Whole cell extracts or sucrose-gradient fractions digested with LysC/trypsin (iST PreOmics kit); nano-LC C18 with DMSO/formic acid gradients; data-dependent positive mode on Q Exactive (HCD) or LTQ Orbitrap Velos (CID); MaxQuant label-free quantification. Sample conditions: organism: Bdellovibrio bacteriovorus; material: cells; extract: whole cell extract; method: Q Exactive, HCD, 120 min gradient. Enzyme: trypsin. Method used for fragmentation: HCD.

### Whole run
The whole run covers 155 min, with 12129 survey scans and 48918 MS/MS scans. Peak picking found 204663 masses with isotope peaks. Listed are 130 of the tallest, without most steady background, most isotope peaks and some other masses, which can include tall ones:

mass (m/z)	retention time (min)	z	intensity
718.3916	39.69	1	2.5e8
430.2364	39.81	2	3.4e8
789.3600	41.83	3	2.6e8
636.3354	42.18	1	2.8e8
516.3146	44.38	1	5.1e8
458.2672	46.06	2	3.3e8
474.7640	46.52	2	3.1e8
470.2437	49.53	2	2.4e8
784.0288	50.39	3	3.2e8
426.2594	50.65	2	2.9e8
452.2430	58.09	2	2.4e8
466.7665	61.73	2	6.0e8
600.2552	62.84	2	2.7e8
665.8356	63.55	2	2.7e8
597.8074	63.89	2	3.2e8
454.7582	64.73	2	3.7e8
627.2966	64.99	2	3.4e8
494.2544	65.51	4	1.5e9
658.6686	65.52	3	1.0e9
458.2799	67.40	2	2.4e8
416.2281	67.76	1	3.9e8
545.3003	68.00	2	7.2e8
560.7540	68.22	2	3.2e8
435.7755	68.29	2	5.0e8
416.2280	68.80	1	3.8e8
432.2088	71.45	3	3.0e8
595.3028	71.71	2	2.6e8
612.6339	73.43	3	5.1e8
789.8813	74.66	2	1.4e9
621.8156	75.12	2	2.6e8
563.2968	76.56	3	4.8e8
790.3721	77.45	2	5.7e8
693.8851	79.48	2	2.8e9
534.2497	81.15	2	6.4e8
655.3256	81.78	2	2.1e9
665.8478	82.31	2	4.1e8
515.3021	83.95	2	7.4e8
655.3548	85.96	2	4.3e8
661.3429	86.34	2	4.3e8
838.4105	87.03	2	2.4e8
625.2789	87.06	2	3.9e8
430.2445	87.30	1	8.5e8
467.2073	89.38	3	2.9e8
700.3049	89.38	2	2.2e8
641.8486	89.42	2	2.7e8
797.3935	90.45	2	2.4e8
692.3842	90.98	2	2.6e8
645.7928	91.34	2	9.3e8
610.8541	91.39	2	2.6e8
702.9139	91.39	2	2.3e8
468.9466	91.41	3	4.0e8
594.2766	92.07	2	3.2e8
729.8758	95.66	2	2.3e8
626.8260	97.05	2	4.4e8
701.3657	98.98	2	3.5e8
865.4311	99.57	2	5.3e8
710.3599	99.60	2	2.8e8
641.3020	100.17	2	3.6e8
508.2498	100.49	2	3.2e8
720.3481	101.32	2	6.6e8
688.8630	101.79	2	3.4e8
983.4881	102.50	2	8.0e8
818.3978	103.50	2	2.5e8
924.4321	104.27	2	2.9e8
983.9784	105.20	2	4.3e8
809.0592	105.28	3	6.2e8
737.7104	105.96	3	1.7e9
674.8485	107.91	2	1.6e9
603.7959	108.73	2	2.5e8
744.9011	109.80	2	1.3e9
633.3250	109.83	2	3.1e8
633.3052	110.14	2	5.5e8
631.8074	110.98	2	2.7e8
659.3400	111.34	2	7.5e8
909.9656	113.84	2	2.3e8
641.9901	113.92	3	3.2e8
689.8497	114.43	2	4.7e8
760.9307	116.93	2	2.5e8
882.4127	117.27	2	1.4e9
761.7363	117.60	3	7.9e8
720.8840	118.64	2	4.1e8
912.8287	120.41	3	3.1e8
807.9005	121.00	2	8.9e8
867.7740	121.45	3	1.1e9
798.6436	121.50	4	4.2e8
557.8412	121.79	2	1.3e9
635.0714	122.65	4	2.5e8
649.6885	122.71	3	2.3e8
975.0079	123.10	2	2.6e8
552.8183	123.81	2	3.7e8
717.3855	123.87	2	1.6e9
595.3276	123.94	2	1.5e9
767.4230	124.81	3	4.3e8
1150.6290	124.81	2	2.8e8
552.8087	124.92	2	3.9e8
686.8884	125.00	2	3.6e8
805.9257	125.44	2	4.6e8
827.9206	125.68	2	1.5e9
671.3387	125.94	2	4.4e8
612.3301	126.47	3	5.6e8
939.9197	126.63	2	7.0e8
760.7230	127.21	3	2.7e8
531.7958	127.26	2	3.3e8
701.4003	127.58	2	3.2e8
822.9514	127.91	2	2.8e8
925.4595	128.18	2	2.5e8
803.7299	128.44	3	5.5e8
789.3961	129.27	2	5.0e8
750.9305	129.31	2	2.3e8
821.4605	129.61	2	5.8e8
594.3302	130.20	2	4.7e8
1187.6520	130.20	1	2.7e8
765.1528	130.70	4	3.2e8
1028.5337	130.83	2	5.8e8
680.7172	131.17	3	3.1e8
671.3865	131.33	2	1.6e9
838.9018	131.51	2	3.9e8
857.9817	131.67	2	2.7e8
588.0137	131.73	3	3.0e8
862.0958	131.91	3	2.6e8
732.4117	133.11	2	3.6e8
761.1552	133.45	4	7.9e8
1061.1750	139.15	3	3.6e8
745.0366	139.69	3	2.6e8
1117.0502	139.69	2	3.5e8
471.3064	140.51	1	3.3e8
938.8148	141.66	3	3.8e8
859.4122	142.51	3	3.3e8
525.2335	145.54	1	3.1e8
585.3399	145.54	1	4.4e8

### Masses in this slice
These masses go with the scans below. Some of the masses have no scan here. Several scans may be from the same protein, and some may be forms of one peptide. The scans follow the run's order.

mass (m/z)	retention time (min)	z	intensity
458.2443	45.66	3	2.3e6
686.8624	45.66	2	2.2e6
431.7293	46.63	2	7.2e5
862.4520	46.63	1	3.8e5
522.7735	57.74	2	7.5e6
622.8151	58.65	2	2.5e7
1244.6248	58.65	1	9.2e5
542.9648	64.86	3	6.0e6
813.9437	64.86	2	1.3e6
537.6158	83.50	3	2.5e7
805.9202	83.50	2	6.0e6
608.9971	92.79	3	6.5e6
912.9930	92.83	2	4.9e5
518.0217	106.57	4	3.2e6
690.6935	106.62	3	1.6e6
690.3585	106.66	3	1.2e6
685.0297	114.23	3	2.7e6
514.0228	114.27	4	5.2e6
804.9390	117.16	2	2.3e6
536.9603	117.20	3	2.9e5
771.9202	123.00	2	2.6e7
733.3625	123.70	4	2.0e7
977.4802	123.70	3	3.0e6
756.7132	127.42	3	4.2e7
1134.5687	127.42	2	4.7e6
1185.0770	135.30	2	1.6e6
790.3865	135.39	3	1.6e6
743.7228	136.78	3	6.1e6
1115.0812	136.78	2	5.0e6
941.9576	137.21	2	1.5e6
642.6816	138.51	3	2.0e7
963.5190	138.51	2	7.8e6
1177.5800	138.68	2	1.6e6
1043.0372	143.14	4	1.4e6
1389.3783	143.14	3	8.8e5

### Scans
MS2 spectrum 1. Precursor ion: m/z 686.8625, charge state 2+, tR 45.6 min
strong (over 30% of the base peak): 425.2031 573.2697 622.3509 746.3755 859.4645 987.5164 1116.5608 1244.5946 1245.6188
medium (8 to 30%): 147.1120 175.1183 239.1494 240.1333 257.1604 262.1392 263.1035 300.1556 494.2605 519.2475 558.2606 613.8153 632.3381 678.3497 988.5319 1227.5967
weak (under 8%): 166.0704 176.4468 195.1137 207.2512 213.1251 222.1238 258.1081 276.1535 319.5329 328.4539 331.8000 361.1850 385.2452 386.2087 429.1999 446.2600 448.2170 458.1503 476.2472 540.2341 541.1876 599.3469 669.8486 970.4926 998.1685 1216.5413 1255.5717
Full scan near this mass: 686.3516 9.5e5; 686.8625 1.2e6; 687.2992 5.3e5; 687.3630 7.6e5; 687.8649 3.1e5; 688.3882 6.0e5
Marked peaks:
1116.5608  y10
746.3755  y7
987.5164  y9
859.4645  y8
678.3497  parent-NH3++
519.2475  y5
494.2605  y9++
240.1333  b2-NH3
632.3381  y6
175.1183  y1
239.1494  b2-H2O
257.1604  b2
1227.5967  y11-NH3
613.8153  y11-H2O++
258.1081  internal-QE
386.2087  b3
970.4926  y9-NH3
448.2170  y4
361.1850  y3
Interpretation: KQEQINLASGER, probability 99%

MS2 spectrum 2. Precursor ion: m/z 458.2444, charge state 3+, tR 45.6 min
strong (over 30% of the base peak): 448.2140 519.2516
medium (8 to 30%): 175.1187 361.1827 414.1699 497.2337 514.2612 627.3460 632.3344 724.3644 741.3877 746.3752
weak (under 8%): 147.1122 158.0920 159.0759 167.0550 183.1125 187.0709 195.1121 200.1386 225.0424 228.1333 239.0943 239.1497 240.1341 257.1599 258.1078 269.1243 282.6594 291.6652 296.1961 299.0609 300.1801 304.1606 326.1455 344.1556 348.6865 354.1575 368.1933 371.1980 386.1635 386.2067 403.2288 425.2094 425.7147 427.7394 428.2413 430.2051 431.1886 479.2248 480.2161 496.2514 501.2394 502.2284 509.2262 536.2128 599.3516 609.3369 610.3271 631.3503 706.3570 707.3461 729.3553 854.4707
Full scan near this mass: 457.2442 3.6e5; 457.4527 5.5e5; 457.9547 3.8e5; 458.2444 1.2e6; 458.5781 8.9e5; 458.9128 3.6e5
The same neutral mass as scan 1, in a different charge state and at about the same time. Shared peaks include that scan's b2, b3, y1, y3, y4, y5, y6 and y7.
Marked peaks:
448.2140  y4
519.2516  y5
514.2612  b4
632.3344  y6
741.3877  b6
175.1187  y1
361.1827  y3
746.3752  y7
627.3460  b5
497.2337  b4-NH3
724.3644  b6-NH3
431.1886  y4-NH3
228.1333  internal-IN
501.2394  y5-H2O
729.3553  y7-NH3
200.1386  internal-IN-CO
854.4707  b7
496.2514  b4-H2O
368.1933  b3-H2O
258.1078  internal-QE
158.0920  y1-NH3
344.1556  y3-NH3
371.1980  b6++
599.3516  a5
240.1341  b2-NH3
502.2284  y5-NH3
386.2067  b3
304.1606  y2
187.0709  internal-GE
159.0759  internal-AS
427.7394  b7++
386.1635  internal-QEQ
430.2051  y4-H2O
239.1497  b2-H2O
257.1599  b2
609.3369  b5-H2O
Interpretation: KQEQINLASGER, probability 99%

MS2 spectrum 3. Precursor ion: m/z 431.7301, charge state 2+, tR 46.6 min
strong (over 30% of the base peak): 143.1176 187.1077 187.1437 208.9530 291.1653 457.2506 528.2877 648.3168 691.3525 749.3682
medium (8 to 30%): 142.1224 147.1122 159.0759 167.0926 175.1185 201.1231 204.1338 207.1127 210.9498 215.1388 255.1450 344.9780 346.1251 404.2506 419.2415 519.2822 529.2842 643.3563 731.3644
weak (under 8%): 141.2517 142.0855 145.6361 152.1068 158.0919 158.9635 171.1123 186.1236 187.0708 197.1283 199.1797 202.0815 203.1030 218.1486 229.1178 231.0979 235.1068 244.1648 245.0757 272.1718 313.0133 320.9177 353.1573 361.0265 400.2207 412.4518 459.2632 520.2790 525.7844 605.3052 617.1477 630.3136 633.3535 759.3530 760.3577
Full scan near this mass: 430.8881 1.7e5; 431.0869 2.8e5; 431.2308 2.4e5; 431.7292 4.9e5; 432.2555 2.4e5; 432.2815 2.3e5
Marked peaks:
749.3682  y7
648.3168  y6
291.1653  y3
187.1077  y2-NH3
187.1437  a2
204.1338  y2
519.2822  y5
215.1388  b2
346.1251  internal-TED
404.2506  y4
147.1122  y1
201.1231  internal-LS
731.3644  y7-H2O
197.1283  b2-H2O
630.3136  y6-H2O
231.0979  internal-TE
186.1236  y2-H2O
229.1178  internal-DL
245.0757  internal-ED
203.1030  internal-TE-CO
Interpretation: ITEDLSGK, probability 99%

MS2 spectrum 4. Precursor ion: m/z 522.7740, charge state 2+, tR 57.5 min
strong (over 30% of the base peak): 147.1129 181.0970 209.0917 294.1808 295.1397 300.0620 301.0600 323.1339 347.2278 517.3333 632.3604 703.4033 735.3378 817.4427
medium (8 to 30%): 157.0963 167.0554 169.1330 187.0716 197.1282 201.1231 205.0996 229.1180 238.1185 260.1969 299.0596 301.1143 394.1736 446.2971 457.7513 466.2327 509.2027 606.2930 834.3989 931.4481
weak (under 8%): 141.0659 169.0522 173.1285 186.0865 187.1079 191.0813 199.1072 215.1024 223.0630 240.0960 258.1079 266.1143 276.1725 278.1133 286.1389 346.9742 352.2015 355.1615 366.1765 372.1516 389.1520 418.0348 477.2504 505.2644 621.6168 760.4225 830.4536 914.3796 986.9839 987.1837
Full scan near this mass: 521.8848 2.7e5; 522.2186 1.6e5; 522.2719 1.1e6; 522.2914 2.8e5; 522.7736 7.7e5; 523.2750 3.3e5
Marked peaks:
209.0917  b2-H2O
632.3604  y6
817.4427  y9
347.2278  y3
323.1339  b4-H2O
517.3333  y5
147.1129  y1
703.4033  y7
509.2027  b6-H2O
201.1231  internal-SL
394.1736  b5-H2O
457.7513  y10++
301.1143  internal-GGAD
446.2971  y4
260.1969  y2
187.0716  internal-AD
186.0865  internal-GGA
760.4225  y8
266.1143  b3-H2O
258.1079  internal-ADA
199.1072  a2
286.1389  internal-DAV
173.1285  internal-SL-CO
187.1079  internal-VS
352.2015  y7++
Interpretation: EPGGADAVSLK at M+1, probability 99%

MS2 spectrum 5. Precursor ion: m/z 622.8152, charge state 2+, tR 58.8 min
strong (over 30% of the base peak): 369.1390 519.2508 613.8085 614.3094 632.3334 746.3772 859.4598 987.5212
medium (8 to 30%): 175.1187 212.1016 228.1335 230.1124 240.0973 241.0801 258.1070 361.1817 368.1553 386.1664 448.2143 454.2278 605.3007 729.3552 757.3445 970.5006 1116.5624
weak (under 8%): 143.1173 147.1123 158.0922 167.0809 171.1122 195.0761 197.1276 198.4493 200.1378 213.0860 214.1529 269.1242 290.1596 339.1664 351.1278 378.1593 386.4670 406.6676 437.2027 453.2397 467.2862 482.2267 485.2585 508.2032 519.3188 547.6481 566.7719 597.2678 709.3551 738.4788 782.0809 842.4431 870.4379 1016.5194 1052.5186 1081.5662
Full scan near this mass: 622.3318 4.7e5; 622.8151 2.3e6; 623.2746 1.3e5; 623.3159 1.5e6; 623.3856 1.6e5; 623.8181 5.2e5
Relative to scan 1, the neutral mass is about 128.09 Da lighter. The peaks in common include that scan's y3, y4, y5, y6, y7, y8, y9 and y10. Moved by the same mass: that scan's b3 to 258.1070 (b2 here).
Marked peaks:
746.3772  y7
369.1390  b3-NH3
519.2508  y5
614.3094  parent-H2O++ M+1
613.8085  parent-H2O++
859.4598  y8
987.5212  y9
632.3334  y6
448.2143  y4
240.0973  b2-H2O
368.1553  b3-H2O
241.0801  b2-NH3
175.1187  y1
230.1124  a2
258.1070  b2
386.1664  b3
729.3552  y7-NH3
1116.5624  y10
970.5006  y9-NH3
228.1335  internal-IN
361.1817  y3
482.2267  b4-NH3
485.2585  y9-H2O++
709.3551  b6-NH3
200.1378  internal-IN-CO
158.0922  y1-NH3
Interpretation: QEQINLASGER, probability 99%

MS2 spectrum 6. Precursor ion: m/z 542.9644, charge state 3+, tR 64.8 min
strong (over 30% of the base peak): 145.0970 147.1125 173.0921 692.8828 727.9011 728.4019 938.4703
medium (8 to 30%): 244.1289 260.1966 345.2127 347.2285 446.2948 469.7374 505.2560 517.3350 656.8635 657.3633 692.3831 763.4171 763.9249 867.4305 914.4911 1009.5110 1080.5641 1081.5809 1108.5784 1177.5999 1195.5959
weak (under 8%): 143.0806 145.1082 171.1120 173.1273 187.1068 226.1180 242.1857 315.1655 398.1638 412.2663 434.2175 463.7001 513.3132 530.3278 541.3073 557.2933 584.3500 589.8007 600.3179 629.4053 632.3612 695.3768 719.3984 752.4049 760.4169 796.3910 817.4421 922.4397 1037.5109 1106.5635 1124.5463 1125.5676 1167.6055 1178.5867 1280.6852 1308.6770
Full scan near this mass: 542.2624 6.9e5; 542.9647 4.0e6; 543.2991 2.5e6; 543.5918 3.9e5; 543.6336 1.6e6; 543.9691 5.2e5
Marked peaks:
145.0970  a2
728.4019  y15++ M+1
727.9011  y15++
173.0921  b2
692.8828  y14++ M+1
147.1125  y1
692.3831  y14++
347.2285  y3
244.1289  b3
657.3633  y13++ M+1
656.8635  y13++
763.9249  y16++ M+1
517.3350  y5
260.1966  y2
763.4171  y16++
914.4911  y10
446.2948  y4
600.3179  y12++
817.4421  y9
632.3612  y6
584.3500  b6
315.1655  b4
187.1068  internal-VS
398.1638  internal-PGGAD
226.1180  b3-H2O
171.1120  internal-AV
412.2663  internal-AAIR
242.1857  y2-H2O
143.0806  internal-AA
695.3768  b7-H2O
760.4169  y8
Interpretation: TAAAIREPGGADAVSLK, probability 99%

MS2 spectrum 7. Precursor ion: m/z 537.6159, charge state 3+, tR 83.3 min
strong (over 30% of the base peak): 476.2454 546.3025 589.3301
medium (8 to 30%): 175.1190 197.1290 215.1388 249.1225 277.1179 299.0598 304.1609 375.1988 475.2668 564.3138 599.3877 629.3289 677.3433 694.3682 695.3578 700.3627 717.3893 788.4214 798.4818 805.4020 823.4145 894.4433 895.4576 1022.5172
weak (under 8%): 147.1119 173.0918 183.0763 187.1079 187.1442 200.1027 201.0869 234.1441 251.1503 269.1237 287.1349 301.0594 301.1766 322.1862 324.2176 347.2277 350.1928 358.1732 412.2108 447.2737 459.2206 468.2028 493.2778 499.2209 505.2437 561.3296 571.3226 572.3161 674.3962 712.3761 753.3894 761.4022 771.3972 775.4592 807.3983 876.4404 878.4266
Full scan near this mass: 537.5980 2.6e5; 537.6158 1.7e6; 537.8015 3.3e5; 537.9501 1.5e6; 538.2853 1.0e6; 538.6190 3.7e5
Marked peaks:
476.2454  y4
589.3301  y5
546.3025  b5-H2O
700.3627  y6-NH3
677.3433  b6-H2O
717.3893  y6
175.1190  y1
375.1988  y3
805.4020  b7-H2O
564.3138  b5
823.4145  b7
475.2668  b4-H2O
695.3578  b6
215.1388  a2
894.4433  b8
788.4214  y7
1022.5172  b9
304.1609  y2
876.4404  b8-H2O
251.1503  internal-LH
200.1027  internal-QA
350.1928  y6-H2O++
493.2778  b4
571.3226  y5-H2O
468.2028  internal-HAMQ
201.0869  internal-AE
287.1349  y2-NH3
173.0918  internal-TA
183.0763  internal-AE-H2O
771.3972  y7-NH3
459.2206  y4-NH3
358.1732  y3-NH3
412.2108  b7++
322.1862  internal-LHA
Interpretation: EILHAMQAQITAER, probability 99%

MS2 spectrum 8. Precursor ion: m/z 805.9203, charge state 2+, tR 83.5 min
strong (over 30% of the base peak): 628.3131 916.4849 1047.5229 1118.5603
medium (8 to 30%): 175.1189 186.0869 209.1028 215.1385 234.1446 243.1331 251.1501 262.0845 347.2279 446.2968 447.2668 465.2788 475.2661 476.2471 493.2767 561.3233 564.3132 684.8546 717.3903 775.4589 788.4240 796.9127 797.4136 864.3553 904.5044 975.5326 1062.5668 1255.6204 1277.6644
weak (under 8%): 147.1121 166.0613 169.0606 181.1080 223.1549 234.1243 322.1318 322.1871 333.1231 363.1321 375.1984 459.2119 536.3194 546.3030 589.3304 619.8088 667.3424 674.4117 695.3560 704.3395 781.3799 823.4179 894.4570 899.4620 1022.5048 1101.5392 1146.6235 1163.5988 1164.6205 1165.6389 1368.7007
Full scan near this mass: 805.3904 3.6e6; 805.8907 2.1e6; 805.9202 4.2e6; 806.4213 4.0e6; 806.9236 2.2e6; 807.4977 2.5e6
Same neutral mass as scan 7, at another charge and at about the same time. The peaks in common include scan 7's b8, b9, y1, y3, y4, y5, y6 and y7.
Marked peaks:
1118.5603  y10
1047.5229  y9
628.3131  y11++
916.4849  y8
1255.6204  y11
788.4240  y7
797.4136  parent-NH3++
215.1385  a2
564.3132  b5
796.9127  parent-H2O++
243.1331  b2
493.2767  b4
251.1501  internal-LH
209.1028  internal-HA
175.1189  y1
465.2788  a4
717.3903  y6
684.8546  y12++
476.2471  y4
475.2661  b4-H2O
546.3030  b5-H2O
536.3194  a5
589.3304  y5
1368.7007  y12
223.1549  internal-LH-CO
695.3560  b6
899.4620  y8-NH3
322.1871  internal-LHA
823.4179  b7
375.1984  y3
181.1080  internal-HA-CO
894.4570  b8
1101.5392  y10-NH3
1022.5048  b9
Interpretation: EILHAMQAQITAER, probability 99%
Further peaks fit a co-eluting peptide: GQM[Oxidation]NTSAETIDVLSK [z=2] - y1 147.1121, b2 186.0869, y2 234.1446, b3 333.1231, y3 347.2279, y4 446.2968, y5 561.3233, y6 674.4117, y7 775.4589, y9 975.5326, y10 1062.5668, y12 1277.6644

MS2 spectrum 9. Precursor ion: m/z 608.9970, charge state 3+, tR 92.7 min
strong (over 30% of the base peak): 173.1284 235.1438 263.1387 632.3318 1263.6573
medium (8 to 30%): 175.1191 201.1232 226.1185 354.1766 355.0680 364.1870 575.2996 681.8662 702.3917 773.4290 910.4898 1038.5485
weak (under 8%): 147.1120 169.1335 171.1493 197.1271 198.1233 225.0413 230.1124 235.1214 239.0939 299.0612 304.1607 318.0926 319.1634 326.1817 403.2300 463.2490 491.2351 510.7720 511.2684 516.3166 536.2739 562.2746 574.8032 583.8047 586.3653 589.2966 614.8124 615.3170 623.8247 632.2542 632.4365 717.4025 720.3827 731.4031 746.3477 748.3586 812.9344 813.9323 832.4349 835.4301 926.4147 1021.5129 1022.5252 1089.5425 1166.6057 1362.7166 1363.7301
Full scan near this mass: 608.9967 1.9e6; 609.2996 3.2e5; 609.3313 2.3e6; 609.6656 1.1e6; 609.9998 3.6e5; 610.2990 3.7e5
Marked peaks:
173.1284  a2
632.3318  y10++
1263.6573  y10
235.1438  internal-VY-CO
263.1387  internal-VY
201.1232  b2
773.4290  y6
910.4898  y7
1038.5485  y8
681.8662  y11++
226.1185  internal-PQ
702.3917  y5
175.1191  y1
354.1766  internal-PQQ
575.2996  y9-NH3++
364.1870  b3
516.3166  y4
1166.6057  y9
463.2490  b4
511.2684  y8-NH3++
403.2300  y3
510.7720  y8-H2O++
304.1607  y2
491.2351  internal-PQQH
583.8047  y9++
623.8247  y10-NH3++
1021.5129  y8-NH3
562.2746  internal-PQQHA
574.8032  y9-H2O++
812.9344  y13++
1363.7301  y11 M+1
197.1271  internal-VP
169.1335  internal-VP-CO
198.1233  internal-PQ-CO
1362.7166  y11
731.4031  y12++
Interpretation: TVYVVPQQHAWIVER, probability 99%

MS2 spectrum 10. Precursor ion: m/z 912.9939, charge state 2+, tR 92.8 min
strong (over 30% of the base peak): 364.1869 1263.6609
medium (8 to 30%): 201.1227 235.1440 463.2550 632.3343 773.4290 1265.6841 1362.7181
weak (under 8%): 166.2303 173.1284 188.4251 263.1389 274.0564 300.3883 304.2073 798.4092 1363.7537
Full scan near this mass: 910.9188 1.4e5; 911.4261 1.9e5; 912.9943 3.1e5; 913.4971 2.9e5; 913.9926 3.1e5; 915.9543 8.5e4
The same neutral mass as scan 9, at another charge and at about the same time. Shared peaks include that scan's b2, b3, b4, y6, y10, y10++ and y11.
Marked peaks:
1263.6609  y10
364.1869  b3
632.3343  y10++
201.1227  b2
1362.7181  y11
463.2550  b4
773.4290  y6
235.1440  internal-VY-CO
173.1284  a2
263.1389  internal-VY
Interpretation: TVYVVPQQHAWIVER, probability 90%

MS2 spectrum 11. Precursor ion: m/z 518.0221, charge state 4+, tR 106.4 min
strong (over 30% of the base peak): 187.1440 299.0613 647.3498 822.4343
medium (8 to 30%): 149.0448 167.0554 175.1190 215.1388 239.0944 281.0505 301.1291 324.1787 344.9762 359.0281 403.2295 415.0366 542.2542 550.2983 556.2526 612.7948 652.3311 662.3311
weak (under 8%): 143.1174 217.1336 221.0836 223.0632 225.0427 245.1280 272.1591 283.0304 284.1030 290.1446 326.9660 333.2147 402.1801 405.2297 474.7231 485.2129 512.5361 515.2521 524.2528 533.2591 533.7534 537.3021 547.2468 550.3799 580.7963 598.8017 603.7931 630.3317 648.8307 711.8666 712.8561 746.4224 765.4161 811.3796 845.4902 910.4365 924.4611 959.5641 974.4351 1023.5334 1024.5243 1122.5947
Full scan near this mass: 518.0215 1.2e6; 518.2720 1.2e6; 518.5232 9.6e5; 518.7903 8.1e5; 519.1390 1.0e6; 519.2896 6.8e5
Marked peaks:
647.3498  y5
403.2295  y3
556.2526  b10++
550.2983  y4
301.1291  b2
175.1190  y1
612.7948  b11++
324.1787  y5++
662.3311  b12++
547.2468  b10-H2O++
290.1446  y2
974.4351  b9
845.4902  y7
711.8666  b13++
603.7931  b11-H2O++
746.4224  y6
402.1801  b3
910.4365  b9-CH4SO
485.2129  b4-H2O
Interpretation: YHTTM[Oxidation]GPGLHIVVPFIDR, probability 99%
Further peaks fit a co-eluting peptide: TLGLDGFSVK [z=2] - b2 215.1388, b3 272.1591, y3 333.2147, y5 537.3021, y6 652.3311, y7 765.4161, y8 822.4343

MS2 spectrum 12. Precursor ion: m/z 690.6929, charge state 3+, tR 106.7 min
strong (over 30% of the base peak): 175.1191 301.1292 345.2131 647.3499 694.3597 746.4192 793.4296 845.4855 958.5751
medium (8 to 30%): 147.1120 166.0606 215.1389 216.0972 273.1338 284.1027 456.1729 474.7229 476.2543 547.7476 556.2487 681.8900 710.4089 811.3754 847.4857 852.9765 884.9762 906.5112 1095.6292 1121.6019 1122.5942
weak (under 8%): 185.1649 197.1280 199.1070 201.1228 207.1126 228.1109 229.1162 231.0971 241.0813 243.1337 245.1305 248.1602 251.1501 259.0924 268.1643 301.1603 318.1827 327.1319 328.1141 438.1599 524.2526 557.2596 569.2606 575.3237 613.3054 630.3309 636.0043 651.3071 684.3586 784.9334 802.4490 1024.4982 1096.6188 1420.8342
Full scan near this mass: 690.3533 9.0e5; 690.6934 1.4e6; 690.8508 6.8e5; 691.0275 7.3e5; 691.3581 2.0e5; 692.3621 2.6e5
Marked peaks:
301.1292  b2
845.4855  y7
647.3499  y5
958.5751  y8
746.4192  y6
175.1191  y1
556.2487  b10++
1095.6292  y9
852.9765  y16-CH4SO++
273.1338  a2
710.4089  y13++
884.9762  y16++
681.8900  y12++
684.3586  parent-H2O+++
630.3309  y5-NH3
201.1228  internal-ID-CO
229.1162  internal-ID
197.1280  internal-VP
636.0043  y17+++
251.1501  internal-LH
245.1305  internal-PF
268.1643  internal-PGL
Interpretation: YHTTM[Oxidation]GPGLHIVVPFIDR at M+1, probability 99%

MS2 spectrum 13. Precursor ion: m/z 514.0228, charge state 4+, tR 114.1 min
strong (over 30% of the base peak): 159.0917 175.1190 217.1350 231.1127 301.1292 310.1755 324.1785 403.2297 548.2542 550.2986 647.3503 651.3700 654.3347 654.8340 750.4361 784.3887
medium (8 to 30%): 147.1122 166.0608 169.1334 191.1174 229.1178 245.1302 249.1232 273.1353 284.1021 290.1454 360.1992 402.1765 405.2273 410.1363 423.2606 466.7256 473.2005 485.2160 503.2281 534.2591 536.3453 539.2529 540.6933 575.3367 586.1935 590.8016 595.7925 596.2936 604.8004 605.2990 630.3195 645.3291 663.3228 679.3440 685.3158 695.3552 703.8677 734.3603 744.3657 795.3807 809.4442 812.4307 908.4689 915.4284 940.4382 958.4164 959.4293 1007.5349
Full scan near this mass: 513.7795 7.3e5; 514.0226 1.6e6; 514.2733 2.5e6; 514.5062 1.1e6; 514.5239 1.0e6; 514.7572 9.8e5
Relative to scan 11, this peptide measures about 16.00 Da lighter. Shared peaks include that scan's b2, b3, y1, y2, y3, y4, y5 and y5++. Moved by the same mass, divided by the ion's charge: scan 11's b10++ to 548.2542, b11++ to 604.8004, b12++ to 654.3347, b13++ to 703.8677.
Marked peaks:
647.3503  y5
403.2297  y3
550.2986  y4
301.1292  b2
548.2542  b10++
175.1190  y1
217.1350  internal-PF-CO
324.1785  y5++
654.8340  b12++ M+1
654.3347  b12++
290.1454  y2
605.2990  b11++ M+1
604.8004  b11++
539.2529  b10-H2O++
245.1302  internal-PF
703.8677  b13++
630.3195  y5-NH3
645.3291  b12-H2O++
940.4382  b9-H2O
402.1765  b3
596.2936  b11-H2O++ M+1
595.7925  b11-H2O++
485.2160  b4-H2O
229.1178  internal-ID
273.1353  a2
405.2273  internal-PGLH
503.2281  b4
Interpretation: YHTTMGPGLHIVVPFIDR, probability 99%

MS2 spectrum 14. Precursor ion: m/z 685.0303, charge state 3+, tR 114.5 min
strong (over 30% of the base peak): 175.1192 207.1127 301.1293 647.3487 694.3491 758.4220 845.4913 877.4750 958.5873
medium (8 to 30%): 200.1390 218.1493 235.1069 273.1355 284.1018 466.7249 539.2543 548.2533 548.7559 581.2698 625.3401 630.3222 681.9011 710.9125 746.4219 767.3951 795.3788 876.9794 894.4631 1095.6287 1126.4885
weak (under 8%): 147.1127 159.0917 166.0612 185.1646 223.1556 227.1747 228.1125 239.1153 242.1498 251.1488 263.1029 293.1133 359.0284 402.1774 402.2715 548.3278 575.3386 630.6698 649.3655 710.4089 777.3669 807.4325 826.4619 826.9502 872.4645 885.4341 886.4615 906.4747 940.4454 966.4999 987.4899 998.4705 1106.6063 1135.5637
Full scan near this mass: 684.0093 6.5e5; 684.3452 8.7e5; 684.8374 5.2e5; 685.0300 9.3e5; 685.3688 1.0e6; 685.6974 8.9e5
Same neutral mass as scan 13, at another charge and at about the same time. The peaks in common include scan 13's b2, b3, b10++, y1 and y5.
Marked peaks:
301.1293  b2
845.4913  y7
647.3487  y5
175.1192  y1
958.5873  y8
877.4750  y16++ M+1
746.4219  y6
273.1355  a2
876.9794  y16++
539.2543  b10-H2O++
681.9011  y12++
1095.6287  y9
630.3222  y5-NH3
548.2533  b10++
940.4454  b9-H2O
223.1556  internal-LH-CO
826.4619  y15++
548.3278  y9++
251.1488  internal-LH
402.1774  b3
239.1153  internal-HT
710.4089  y13++
Interpretation: YHTTMGPGLHIVVPFIDR, probability 99%

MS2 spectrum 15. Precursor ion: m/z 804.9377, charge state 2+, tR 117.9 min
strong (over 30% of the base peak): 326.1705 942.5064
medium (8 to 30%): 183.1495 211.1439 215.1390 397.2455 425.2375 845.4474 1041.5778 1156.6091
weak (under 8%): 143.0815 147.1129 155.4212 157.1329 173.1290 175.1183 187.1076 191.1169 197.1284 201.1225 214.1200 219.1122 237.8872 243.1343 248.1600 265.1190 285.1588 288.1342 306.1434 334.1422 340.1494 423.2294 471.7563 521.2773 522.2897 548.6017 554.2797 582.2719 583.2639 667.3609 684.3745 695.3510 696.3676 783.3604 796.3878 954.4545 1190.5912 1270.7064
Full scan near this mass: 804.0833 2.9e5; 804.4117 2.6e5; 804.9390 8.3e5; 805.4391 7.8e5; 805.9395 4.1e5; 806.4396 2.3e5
Marked peaks:
942.5064  y8
326.1705  internal-PLD
425.2375  internal-PLDV
845.4474  y7
183.1495  internal-IP-CO
1156.6091  y10
211.1439  internal-IP
1041.5778  y9
215.1390  a2
471.7563  y8++
582.2719  internal-PPQVC[Carbamidomethyl]
522.2897  internal-PLDVP
667.3609  b6
248.1600  y2
695.3510  internal-PPQVC[Carbamidomethyl]I
243.1343  b2
521.2773  y4
147.1129  y1
197.1284  internal-VP
423.2294  y7++
Interpretation: EIPLDVPPQVC[Carbamidomethyl]ITK, probability 99%

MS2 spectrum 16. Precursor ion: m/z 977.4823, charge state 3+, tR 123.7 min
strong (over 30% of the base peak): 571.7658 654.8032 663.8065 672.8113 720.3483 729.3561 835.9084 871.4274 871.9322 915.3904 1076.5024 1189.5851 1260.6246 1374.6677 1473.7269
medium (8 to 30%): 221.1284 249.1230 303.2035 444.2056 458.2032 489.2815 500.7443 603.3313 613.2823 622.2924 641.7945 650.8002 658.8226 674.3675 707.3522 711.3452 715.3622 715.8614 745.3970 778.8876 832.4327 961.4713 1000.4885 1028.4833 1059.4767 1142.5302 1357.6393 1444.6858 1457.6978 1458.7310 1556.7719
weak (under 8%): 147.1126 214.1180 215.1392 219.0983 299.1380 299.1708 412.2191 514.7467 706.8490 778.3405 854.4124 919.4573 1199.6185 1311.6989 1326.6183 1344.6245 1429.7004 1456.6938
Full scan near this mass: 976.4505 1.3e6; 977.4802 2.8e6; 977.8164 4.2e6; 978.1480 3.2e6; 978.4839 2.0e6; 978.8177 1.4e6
Marked peaks:
663.8065  b11-H2O++
1076.5024  y10
720.3483  b12-H2O++
1189.5851  y11
871.9322  b15++ M+1
1374.6677  y13
672.8113  b11++
871.4274  b15++
571.7658  b9++
915.3904  b7
1473.7269  y14
1260.6246  y12
729.3561  b12++
835.9084  b14++
961.4713  y9
613.2823  b10-H2O++
1028.4833  b8
832.4327  y8
622.2924  b10++
778.8876  b13++
603.3313  y5
1457.6978  b12
489.2815  y4
674.3675  y6
303.2035  y3
458.2032  b7++
745.3970  y7
221.1284  a2
1000.4885  a8
1142.5302  b9
1556.7719  b13
1357.6393  y13-NH3
249.1230  b2
1059.4767  y10-NH3
1344.6245  b11
919.4573  b16-NH3++
514.7467  b8++
214.1180  internal-VN
778.3405  b6
147.1126  y1
1326.6183  b11-H2O
299.1708  internal-NAI
1429.7004  a12
215.1392  internal-TI
1456.6938  y14-NH3
Interpretation: TFEERDHINTTIVNAIDESAANWGVK, probability 99%

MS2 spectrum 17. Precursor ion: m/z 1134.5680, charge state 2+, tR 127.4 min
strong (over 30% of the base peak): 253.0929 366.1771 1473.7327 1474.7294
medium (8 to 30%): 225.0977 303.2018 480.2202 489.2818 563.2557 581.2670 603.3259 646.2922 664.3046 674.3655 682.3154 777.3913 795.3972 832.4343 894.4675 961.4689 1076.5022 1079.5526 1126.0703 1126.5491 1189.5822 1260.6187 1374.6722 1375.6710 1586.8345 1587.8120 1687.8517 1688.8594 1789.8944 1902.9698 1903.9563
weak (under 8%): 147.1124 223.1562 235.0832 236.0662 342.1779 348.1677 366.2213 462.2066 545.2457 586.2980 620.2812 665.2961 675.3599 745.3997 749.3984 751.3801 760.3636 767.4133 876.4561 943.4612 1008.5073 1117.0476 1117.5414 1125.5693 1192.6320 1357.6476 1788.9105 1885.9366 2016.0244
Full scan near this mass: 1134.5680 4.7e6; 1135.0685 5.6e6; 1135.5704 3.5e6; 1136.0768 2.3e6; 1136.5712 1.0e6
Compared with scan 16, the neutral mass is about 662.30 Da lighter. Recurring here: that scan's y7, y8, y9, y10, y11, y12, y13 and y14. Moved by the same mass: scan 16's b7 to 253.0929 (b2 here), b8 to 366.1771 (b3 here), b9 to 480.2202 (b4 here), b11 to 682.3154 (b6 here), b12 to 795.3972 (b7 here).
Marked peaks:
253.0929  b2
366.1771  b3
1474.7294  y14 M+1
1473.7327  y14
1375.6710  y13 M+1
1374.6722  y13
777.3913  b7-H2O
664.3046  b6-H2O
1076.5022  y10
795.3972  b7
480.2202  b4
1688.8594  y16 M+1
1902.9698  y18
894.4675  b8
489.2818  y4
603.3259  y5
682.3154  b6
674.3655  y6
961.4689  y9
1189.5822  y11
1586.8345  y15
832.4343  y8
581.2670  b5
563.2557  b5-H2O
1260.6187  y12
303.2018  y3
1126.0703  parent-H2O++ M+1
1687.8517  y16
1079.5526  b10
225.0977  a2
665.2961  b6-NH3
745.3997  y7
348.1677  b3-H2O
1008.5073  b9
1788.9105  y17
1192.6320  b11
1885.9366  y18-NH3
2016.0244  y19
147.1124  y1
1357.6476  y13-NH3
1125.5693  parent-H2O++
876.4561  b8-H2O
462.2066  b4-H2O
235.0832  b2-H2O
586.2980  y5-NH3
943.4612  y9-H2O
Interpretation: DHINTTIVNAIDESAANWGVK, probability 99%

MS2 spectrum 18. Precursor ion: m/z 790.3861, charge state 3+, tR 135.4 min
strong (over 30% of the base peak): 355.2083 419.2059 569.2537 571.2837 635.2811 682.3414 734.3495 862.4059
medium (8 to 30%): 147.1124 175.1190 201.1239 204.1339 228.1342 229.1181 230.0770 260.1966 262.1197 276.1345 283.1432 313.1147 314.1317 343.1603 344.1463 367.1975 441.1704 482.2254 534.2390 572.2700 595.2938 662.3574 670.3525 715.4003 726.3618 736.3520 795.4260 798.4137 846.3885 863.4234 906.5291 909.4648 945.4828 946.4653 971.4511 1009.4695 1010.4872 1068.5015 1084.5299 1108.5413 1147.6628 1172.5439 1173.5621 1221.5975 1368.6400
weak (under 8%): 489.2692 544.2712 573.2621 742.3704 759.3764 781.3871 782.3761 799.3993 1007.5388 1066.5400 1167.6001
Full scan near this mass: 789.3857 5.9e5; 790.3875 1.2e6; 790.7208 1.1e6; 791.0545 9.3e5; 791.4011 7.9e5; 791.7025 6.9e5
Marked peaks:
419.2059  y3
355.2083  y3-CH4SO
635.2811  y5
734.3495  y6
862.4059  y7
571.2837  y5-CH4SO
1009.4695  y8
945.4828  y8-CH4SO
1108.5413  y9-CH4SO
670.3525  y6-CH4SO
798.4137  y7-CH4SO
230.0770  b2
534.2390  y4
175.1190  y1
1172.5439  y9
971.4511  b9
572.2700  b5
1084.5299  b10
313.1147  b3-H2O
441.1704  b4-H2O
343.1603  internal-QVD
782.3761  b7-NH3
799.3993  b7
544.2712  a5
781.3871  b7-H2O
Interpretation: DNTQLQVDGILYFQVTDPM[Oxidation]R, probability 99%

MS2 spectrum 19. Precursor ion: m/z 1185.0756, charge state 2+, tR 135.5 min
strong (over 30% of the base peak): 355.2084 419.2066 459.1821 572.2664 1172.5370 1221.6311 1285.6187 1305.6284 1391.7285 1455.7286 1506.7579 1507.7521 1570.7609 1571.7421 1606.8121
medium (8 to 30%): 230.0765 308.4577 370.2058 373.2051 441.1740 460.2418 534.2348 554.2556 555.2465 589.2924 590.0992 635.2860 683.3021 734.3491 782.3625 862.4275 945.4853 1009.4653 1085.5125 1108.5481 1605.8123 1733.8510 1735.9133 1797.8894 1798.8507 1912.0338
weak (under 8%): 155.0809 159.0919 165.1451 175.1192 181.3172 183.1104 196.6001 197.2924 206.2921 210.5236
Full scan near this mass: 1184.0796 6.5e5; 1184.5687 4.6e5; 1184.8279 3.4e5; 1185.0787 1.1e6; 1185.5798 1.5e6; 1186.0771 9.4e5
The same neutral mass as scan 18, in a different charge state and at about the same time. Shared peaks include that scan's b5, y1, y3, y4, y5, y6, y8 and y9.
Marked peaks:
419.2066  y3
355.2084  y3-CH4SO
1285.6187  y10
1221.6311  y10-CH4SO
1507.7521  b13
1570.7609  y13
1455.7286  y12
1506.7579  y13-CH4SO
1172.5370  y9
572.2664  b5
1391.7285  y12-CH4SO
459.1821  b4
1009.4653  y8
441.1740  b4-H2O
1797.8894  y15
635.2860  y5
1108.5481  y9-CH4SO
230.0765  b2
554.2556  b5-H2O
683.3021  b6-NH3
555.2465  b5-NH3
734.3491  y6
782.3625  b7-NH3
370.2058  internal-QLQ
534.2348  y4
175.1192  y1
Interpretation: DNTQLQVDGILYFQVTDPM[Oxidation]R, probability 99%

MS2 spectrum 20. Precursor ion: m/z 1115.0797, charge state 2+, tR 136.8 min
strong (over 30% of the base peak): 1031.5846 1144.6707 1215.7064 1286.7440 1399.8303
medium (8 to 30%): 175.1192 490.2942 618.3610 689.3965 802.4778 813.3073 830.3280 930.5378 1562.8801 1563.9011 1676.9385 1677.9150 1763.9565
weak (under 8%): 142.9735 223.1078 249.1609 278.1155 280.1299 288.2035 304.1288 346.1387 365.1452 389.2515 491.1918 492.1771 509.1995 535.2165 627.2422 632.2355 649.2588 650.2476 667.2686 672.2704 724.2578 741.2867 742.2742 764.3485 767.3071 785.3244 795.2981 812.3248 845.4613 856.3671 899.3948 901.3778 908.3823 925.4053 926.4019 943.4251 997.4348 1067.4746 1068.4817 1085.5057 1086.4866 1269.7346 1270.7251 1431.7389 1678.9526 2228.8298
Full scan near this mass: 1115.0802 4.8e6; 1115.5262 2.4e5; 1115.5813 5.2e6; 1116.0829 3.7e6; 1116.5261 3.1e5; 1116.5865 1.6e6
Marked peaks:
1286.7440  y12
1031.5846  y9
1215.7064  y11
1399.8303  y13
1144.6707  y10
930.5378  y8
689.3965  y6
802.4778  y7
1562.8801  y14
830.3280  b8
618.3610  y5
490.2942  y4
175.1192  y1
1676.9385  y15
1763.9565  y16
813.3073  b8-NH3
812.3248  b8-H2O
389.2515  y3
365.1452  internal-SNY
650.2476  b7-NH3
304.1288  b3-H2O
649.2588  b7-H2O
535.2165  b6-H2O
943.4251  b9
346.1387  internal-GSSN
1068.4817  b11-H2O M+1
278.1155  internal-NY
997.4348  b10-NH3
925.4053  b9-H2O
667.2686  b7
288.2035  y2
1067.4746  b11-H2O
Interpretation: ASYGSSNYIAAITQLAQTTLR, probability 99%

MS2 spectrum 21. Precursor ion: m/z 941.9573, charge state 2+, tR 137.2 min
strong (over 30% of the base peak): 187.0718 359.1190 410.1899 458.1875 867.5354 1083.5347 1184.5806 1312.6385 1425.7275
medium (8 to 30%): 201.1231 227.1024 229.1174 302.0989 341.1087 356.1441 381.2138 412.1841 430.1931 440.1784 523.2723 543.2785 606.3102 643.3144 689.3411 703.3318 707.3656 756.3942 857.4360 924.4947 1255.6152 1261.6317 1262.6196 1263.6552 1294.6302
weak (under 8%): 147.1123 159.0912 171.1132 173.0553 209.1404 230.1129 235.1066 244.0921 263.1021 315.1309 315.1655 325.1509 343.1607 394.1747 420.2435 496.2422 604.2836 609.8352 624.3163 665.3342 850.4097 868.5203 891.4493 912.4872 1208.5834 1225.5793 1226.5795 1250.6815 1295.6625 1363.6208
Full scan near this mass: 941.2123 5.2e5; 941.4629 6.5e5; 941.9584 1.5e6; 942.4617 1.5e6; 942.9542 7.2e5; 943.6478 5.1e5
Marked peaks:
1083.5347  y9
1312.6385  y12
1425.7275  y13
359.1190  b4
1184.5806  y10
458.1875  b5
187.0718  internal-GE
430.1931  a5
643.3144  y5
440.1784  b5-H2O
703.3318  internal-PETLFD
857.4360  y7
341.1087  b4-H2O
756.3942  y6
1255.6152  y11
381.2138  y3
302.0989  b3
227.1024  internal-PE
1294.6302  y12-H2O
244.0921  internal-GEG
147.1123  y1
173.0553  b2
496.2422  y4
343.1607  internal-GEGV
171.1132  internal-LG
230.1129  internal-GAT
263.1021  internal-FD
235.1066  internal-FS
Interpretation: DGEGVLGATPETLFDFSK, probability 99%

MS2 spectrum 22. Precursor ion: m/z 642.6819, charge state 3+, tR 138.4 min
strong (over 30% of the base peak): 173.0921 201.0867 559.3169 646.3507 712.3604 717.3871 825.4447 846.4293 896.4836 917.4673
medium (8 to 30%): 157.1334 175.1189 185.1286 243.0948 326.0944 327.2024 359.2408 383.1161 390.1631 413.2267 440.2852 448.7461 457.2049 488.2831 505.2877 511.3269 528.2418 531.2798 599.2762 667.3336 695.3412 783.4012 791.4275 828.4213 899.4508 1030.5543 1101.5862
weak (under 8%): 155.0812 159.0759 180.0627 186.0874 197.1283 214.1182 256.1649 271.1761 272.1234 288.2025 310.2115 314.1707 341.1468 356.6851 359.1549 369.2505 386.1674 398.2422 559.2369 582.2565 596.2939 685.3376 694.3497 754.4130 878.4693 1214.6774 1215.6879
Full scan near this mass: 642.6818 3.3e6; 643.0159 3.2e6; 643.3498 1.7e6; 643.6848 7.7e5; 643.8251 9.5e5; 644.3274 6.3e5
Marked peaks:
917.4673  y9
846.4293  y8
717.3871  y7
646.3507  y6
201.0867  b2
896.4836  b10
712.3604  b8
825.4447  b9
559.3169  y5
173.0921  a2
488.2831  y4
1030.5543  y10
175.1189  y1
599.2762  b7
359.2408  y3
1101.5862  y11
185.1286  internal-AI
157.1334  internal-AI-CO
828.4213  y8-H2O
528.2418  b6
327.2024  internal-AAAI
899.4508  y9-H2O
695.3412  b8-NH3
457.2049  b5
878.4693  b10-H2O
288.2025  y2
369.2505  internal-AAIL
359.1549  internal-AEAS
272.1234  internal-AEA
582.2565  b7-NH3
1215.6879  y12 M+1
186.0874  internal-GQ
159.0759  internal-AS
314.1707  internal-IAE
214.1182  internal-AAA
271.1761  y2-NH3
256.1649  internal-AAI
1214.6774  y12
386.1674  b4
694.3497  b8-H2O
Interpretation: AEGQAAAILAIAEASAEALR, probability 99%

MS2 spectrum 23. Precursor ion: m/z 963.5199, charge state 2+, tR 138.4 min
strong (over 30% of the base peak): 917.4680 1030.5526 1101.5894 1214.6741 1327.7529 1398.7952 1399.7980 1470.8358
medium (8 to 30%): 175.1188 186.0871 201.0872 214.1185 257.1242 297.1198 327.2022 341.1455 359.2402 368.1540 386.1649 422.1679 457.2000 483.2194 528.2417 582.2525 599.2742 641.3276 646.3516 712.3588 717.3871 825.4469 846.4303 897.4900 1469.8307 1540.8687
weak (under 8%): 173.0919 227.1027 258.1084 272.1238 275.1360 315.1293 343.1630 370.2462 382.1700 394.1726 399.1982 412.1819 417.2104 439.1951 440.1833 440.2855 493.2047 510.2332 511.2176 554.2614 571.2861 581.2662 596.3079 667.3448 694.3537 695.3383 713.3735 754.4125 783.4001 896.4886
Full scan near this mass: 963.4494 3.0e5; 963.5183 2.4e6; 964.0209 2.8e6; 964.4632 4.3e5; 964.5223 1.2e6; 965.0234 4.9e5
The same neutral mass as scan 22, in a different charge state and at about the same time. Shared peaks include that scan's y3, y6, y7, y8, y9, y10, y11 and y12.
Marked peaks:
1214.6741  y12
1101.5894  y11
917.4680  y9
1030.5526  y10
1327.7529  y13
1399.7980  y14 M+1
1398.7952  y14
1470.8358  y15 M+1
846.4303  y8
1469.8307  y15
1540.8687  y16
599.2742  b7
717.3871  y7
201.0872  b2
175.1188  y1
646.3516  y6
712.3588  b8
528.2417  b6
582.2525  b7-NH3
368.1540  b4-H2O
386.1649  b4
825.4469  b9
457.2000  b5
297.1198  internal-EGQ-H2O
257.1242  internal-GQA
214.1185  internal-AAA
327.2022  internal-AAAI
186.0871  internal-GQ
359.2402  y3
510.2332  b6-H2O
439.1951  b5-H2O
272.1238  internal-AEA
896.4886  b10
511.2176  b6-NH3
581.2662  b7-H2O
315.1293  internal-EGQ
258.1084  b3
173.0919  a2
695.3383  b8-NH3
694.3537  b8-H2O
571.2861  a7
Interpretation: AEGQAAAILAIAEASAEALR, probability 99%

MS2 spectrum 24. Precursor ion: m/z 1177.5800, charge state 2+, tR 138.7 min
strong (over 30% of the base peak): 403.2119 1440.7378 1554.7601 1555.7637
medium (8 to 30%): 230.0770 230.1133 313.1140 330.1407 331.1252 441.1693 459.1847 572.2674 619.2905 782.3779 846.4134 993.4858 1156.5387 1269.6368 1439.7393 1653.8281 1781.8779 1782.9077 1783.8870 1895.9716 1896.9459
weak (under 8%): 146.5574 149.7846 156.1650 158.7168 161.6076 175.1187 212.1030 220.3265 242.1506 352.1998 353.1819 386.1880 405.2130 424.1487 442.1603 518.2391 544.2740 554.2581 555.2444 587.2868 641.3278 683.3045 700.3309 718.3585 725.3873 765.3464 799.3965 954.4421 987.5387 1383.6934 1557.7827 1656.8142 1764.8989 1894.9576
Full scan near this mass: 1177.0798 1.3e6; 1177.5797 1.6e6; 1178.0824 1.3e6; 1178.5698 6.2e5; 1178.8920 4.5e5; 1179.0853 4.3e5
Marked peaks:
403.2119  y3
1555.7637  y13 M+1
1554.7601  y13
1440.7378  y12 M+1
1269.6368  y10
1653.8281  y14
1156.5387  y9
1439.7393  y12
993.4858  y8
441.1693  b4-H2O
572.2674  b5
1781.8779  y15
313.1140  b3-H2O
331.1252  b3
230.0770  b2
1895.9716  y16 M+1
459.1847  b4
619.2905  y5
782.3779  b7-NH3
846.4134  y7
230.1133  internal-TQ
175.1187  y1
1894.9576  y16
555.2444  b5-NH3
700.3309  b6
442.1603  b4-NH3
718.3585  y6
242.1506  internal-QL
799.3965  b7
683.3045  b6-NH3
518.2391  y4
386.1880  y3-NH3
212.1030  internal-TQ-H2O
544.2740  a5
554.2581  b5-H2O
Interpretation: DNTQLQVDGILYFQVTDPMR at M+1, probability 99%

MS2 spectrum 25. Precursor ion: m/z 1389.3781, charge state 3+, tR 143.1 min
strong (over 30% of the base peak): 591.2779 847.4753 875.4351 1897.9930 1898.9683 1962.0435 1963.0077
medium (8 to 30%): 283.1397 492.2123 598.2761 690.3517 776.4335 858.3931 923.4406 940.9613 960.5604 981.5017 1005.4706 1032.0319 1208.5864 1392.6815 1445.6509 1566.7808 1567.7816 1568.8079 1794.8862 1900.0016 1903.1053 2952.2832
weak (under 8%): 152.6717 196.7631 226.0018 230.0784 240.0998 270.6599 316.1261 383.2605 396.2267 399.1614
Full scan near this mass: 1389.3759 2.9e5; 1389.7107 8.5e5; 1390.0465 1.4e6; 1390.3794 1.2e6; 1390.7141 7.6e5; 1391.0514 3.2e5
Marked peaks:
847.4753  y8
591.2779  b5
875.4351  b8
981.5017  y19++
858.3931  b8-NH3
1566.7808  y15
960.5604  y9
1392.6815  b13
1005.4706  b9-NH3
690.3517  b6
283.1397  internal-PAN
776.4335  y7
492.2123  internal-AEQY
396.2267  internal-PANL
316.1261  internal-NNS
Interpretation: VAEQYVNAFGELAATNNSIIVPANLSDM[Oxidation]SGLIASAMQIVK, probability 60%; something else, probability 40%

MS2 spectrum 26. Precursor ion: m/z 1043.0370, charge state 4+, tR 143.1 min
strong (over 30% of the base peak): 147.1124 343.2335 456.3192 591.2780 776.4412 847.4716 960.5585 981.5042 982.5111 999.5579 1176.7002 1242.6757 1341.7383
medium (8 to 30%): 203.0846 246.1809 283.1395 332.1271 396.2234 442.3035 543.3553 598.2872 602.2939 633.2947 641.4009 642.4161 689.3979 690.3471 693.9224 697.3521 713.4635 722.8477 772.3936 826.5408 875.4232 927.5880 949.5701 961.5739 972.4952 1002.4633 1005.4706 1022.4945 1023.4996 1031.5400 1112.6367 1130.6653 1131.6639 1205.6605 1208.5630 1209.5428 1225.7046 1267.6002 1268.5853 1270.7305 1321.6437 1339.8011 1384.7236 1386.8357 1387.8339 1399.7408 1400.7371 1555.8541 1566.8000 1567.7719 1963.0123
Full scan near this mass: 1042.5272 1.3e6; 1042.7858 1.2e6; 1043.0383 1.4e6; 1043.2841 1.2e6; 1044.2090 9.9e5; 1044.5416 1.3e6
Marked peaks:
847.4716  y8
960.5585  y9
776.4412  y7
981.5042  y19++
591.2780  b5
147.1124  y1
283.1395  internal-PAN
1208.5630  b11
1023.4996  b9 M+1
690.3471  b6
1022.4945  b9
598.2872  internal-PANLSD
875.4232  b8
1131.6639  y11 M+1
689.3979  y6
246.1809  y2
1321.6437  b12
1112.6367  y11-H2O
1566.8000  y15
972.4952  y19-H2O++
1005.4706  b9-NH3
1130.6653  y11
396.2234  internal-PANL
Interpretation: VAEQYVNAFGELAATNNSIIVPANLSDM[Oxidation]SGLIASAMQIVK at M+3, probability 85%; something else, probability 15%

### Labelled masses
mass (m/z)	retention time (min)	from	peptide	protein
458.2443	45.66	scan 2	KQEQINLASGER	Putative membrane protein with protease subunit (Q6MJU3)
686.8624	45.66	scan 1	KQEQINLASGER	Putative membrane protein with protease subunit (Q6MJU3)
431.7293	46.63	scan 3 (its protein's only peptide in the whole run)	ITEDLSGK	Putative NAD(P)H-nitrite reductase (Q6ML21) (rests on one peptide)
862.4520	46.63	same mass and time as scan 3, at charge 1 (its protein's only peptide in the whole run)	ITEDLSGK	Putative NAD(P)H-nitrite reductase (Q6ML21) (rests on one peptide)
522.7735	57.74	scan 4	EPGGADAVSLK at M+1	Putative membrane protein with protease subunit (Q6MJU3)
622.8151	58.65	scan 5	QEQINLASGER	Putative membrane protein with protease subunit (Q6MJU3)
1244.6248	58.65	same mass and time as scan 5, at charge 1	QEQINLASGER	Putative membrane protein with protease subunit (Q6MJU3)
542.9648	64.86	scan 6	TAAAIREPGGADAVSLK	Putative membrane protein with protease subunit (Q6MJU3)
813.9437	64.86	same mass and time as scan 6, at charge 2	TAAAIREPGGADAVSLK	Putative membrane protein with protease subunit (Q6MJU3)
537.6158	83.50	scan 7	EILHAMQAQITAER	Putative membrane protein with protease subunit (Q6MJU3)
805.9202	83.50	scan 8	EILHAMQAQITAER	Putative membrane protein with protease subunit (Q6MJU3)
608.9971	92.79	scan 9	TVYVVPQQHAWIVER	Putative membrane protein with protease subunit (Q6MJU3)
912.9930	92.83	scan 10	TVYVVPQQHAWIVER	Putative membrane protein with protease subunit (Q6MJU3)
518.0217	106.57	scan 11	YHTTM[Oxidation]GPGLHIVVPFIDR	Putative membrane protein with protease subunit (Q6MJU3)
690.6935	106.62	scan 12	YHTTM[Oxidation]GPGLHIVVPFIDR at M+1	Putative membrane protein with protease subunit (Q6MJU3)
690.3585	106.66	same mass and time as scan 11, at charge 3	YHTTM[Oxidation]GPGLHIVVPFIDR	Putative membrane protein with protease subunit (Q6MJU3)
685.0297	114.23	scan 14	YHTTMGPGLHIVVPFIDR	Putative membrane protein with protease subunit (Q6MJU3)
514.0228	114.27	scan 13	YHTTMGPGLHIVVPFIDR	Putative membrane protein with protease subunit (Q6MJU3)
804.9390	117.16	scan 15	EIPLDVPPQVC[Carbamidomethyl]ITK	Putative membrane protein with protease subunit (Q6MJU3)
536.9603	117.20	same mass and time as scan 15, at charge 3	EIPLDVPPQVC[Carbamidomethyl]ITK	Putative membrane protein with protease subunit (Q6MJU3)
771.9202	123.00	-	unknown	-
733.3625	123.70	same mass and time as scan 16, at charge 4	TFEERDHINTTIVNAIDESAANWGVK	Putative membrane protein with protease subunit (Q6MJU3)
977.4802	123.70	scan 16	TFEERDHINTTIVNAIDESAANWGVK	Putative membrane protein with protease subunit (Q6MJU3)
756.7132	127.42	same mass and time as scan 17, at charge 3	DHINTTIVNAIDESAANWGVK	Putative membrane protein with protease subunit (Q6MJU3)
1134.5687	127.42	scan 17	DHINTTIVNAIDESAANWGVK	Putative membrane protein with protease subunit (Q6MJU3)
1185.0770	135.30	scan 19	DNTQLQVDGILYFQVTDPM[Oxidation]R	Putative membrane protein with protease subunit (Q6MJU3)
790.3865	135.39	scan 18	DNTQLQVDGILYFQVTDPM[Oxidation]R	Putative membrane protein with protease subunit (Q6MJU3)
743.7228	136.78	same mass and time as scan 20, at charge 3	ASYGSSNYIAAITQLAQTTLR	Putative membrane protein with protease subunit (Q6MJU3)
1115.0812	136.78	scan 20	ASYGSSNYIAAITQLAQTTLR	Putative membrane protein with protease subunit (Q6MJU3)
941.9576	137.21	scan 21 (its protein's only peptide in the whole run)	DGEGVLGATPETLFDFSK	menF (rests on one peptide)
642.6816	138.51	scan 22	AEGQAAAILAIAEASAEALR	Putative membrane protein with protease subunit (Q6MJU3)
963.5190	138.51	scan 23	AEGQAAAILAIAEASAEALR	Putative membrane protein with protease subunit (Q6MJU3)
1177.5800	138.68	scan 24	DNTQLQVDGILYFQVTDPMR at M+1	Putative membrane protein with protease subunit (Q6MJU3)
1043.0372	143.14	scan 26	VAEQYVNAFGELAATNNSIIVPANLSDM[Oxidation]SGLIASAMQIVK at M+3	Putative membrane protein with protease subunit (Q6MJU3)
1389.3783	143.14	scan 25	VAEQYVNAFGELAATNNSIIVPANLSDM[Oxidation]SGLIASAMQIVK (uncertain)	Putative membrane protein with protease subunit (Q6MJU3), if the peptide is right

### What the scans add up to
- Scans 1, 2, 4, 5, 6, 7, 8, 9, 10, 11, 12, 13, 14, 15, 16, 17, 18, 19, 20, 22, 23, 24 and 26: 14 peptides of Putative membrane protein with protease subunit (Bd2675, Q6MJU3). These scans cover residues 24-38, 42-59, 68-122, 133-158, 172-185, 198-209, 227-246 and 248-304 of its 307 residues. Scan 25 may belong here too.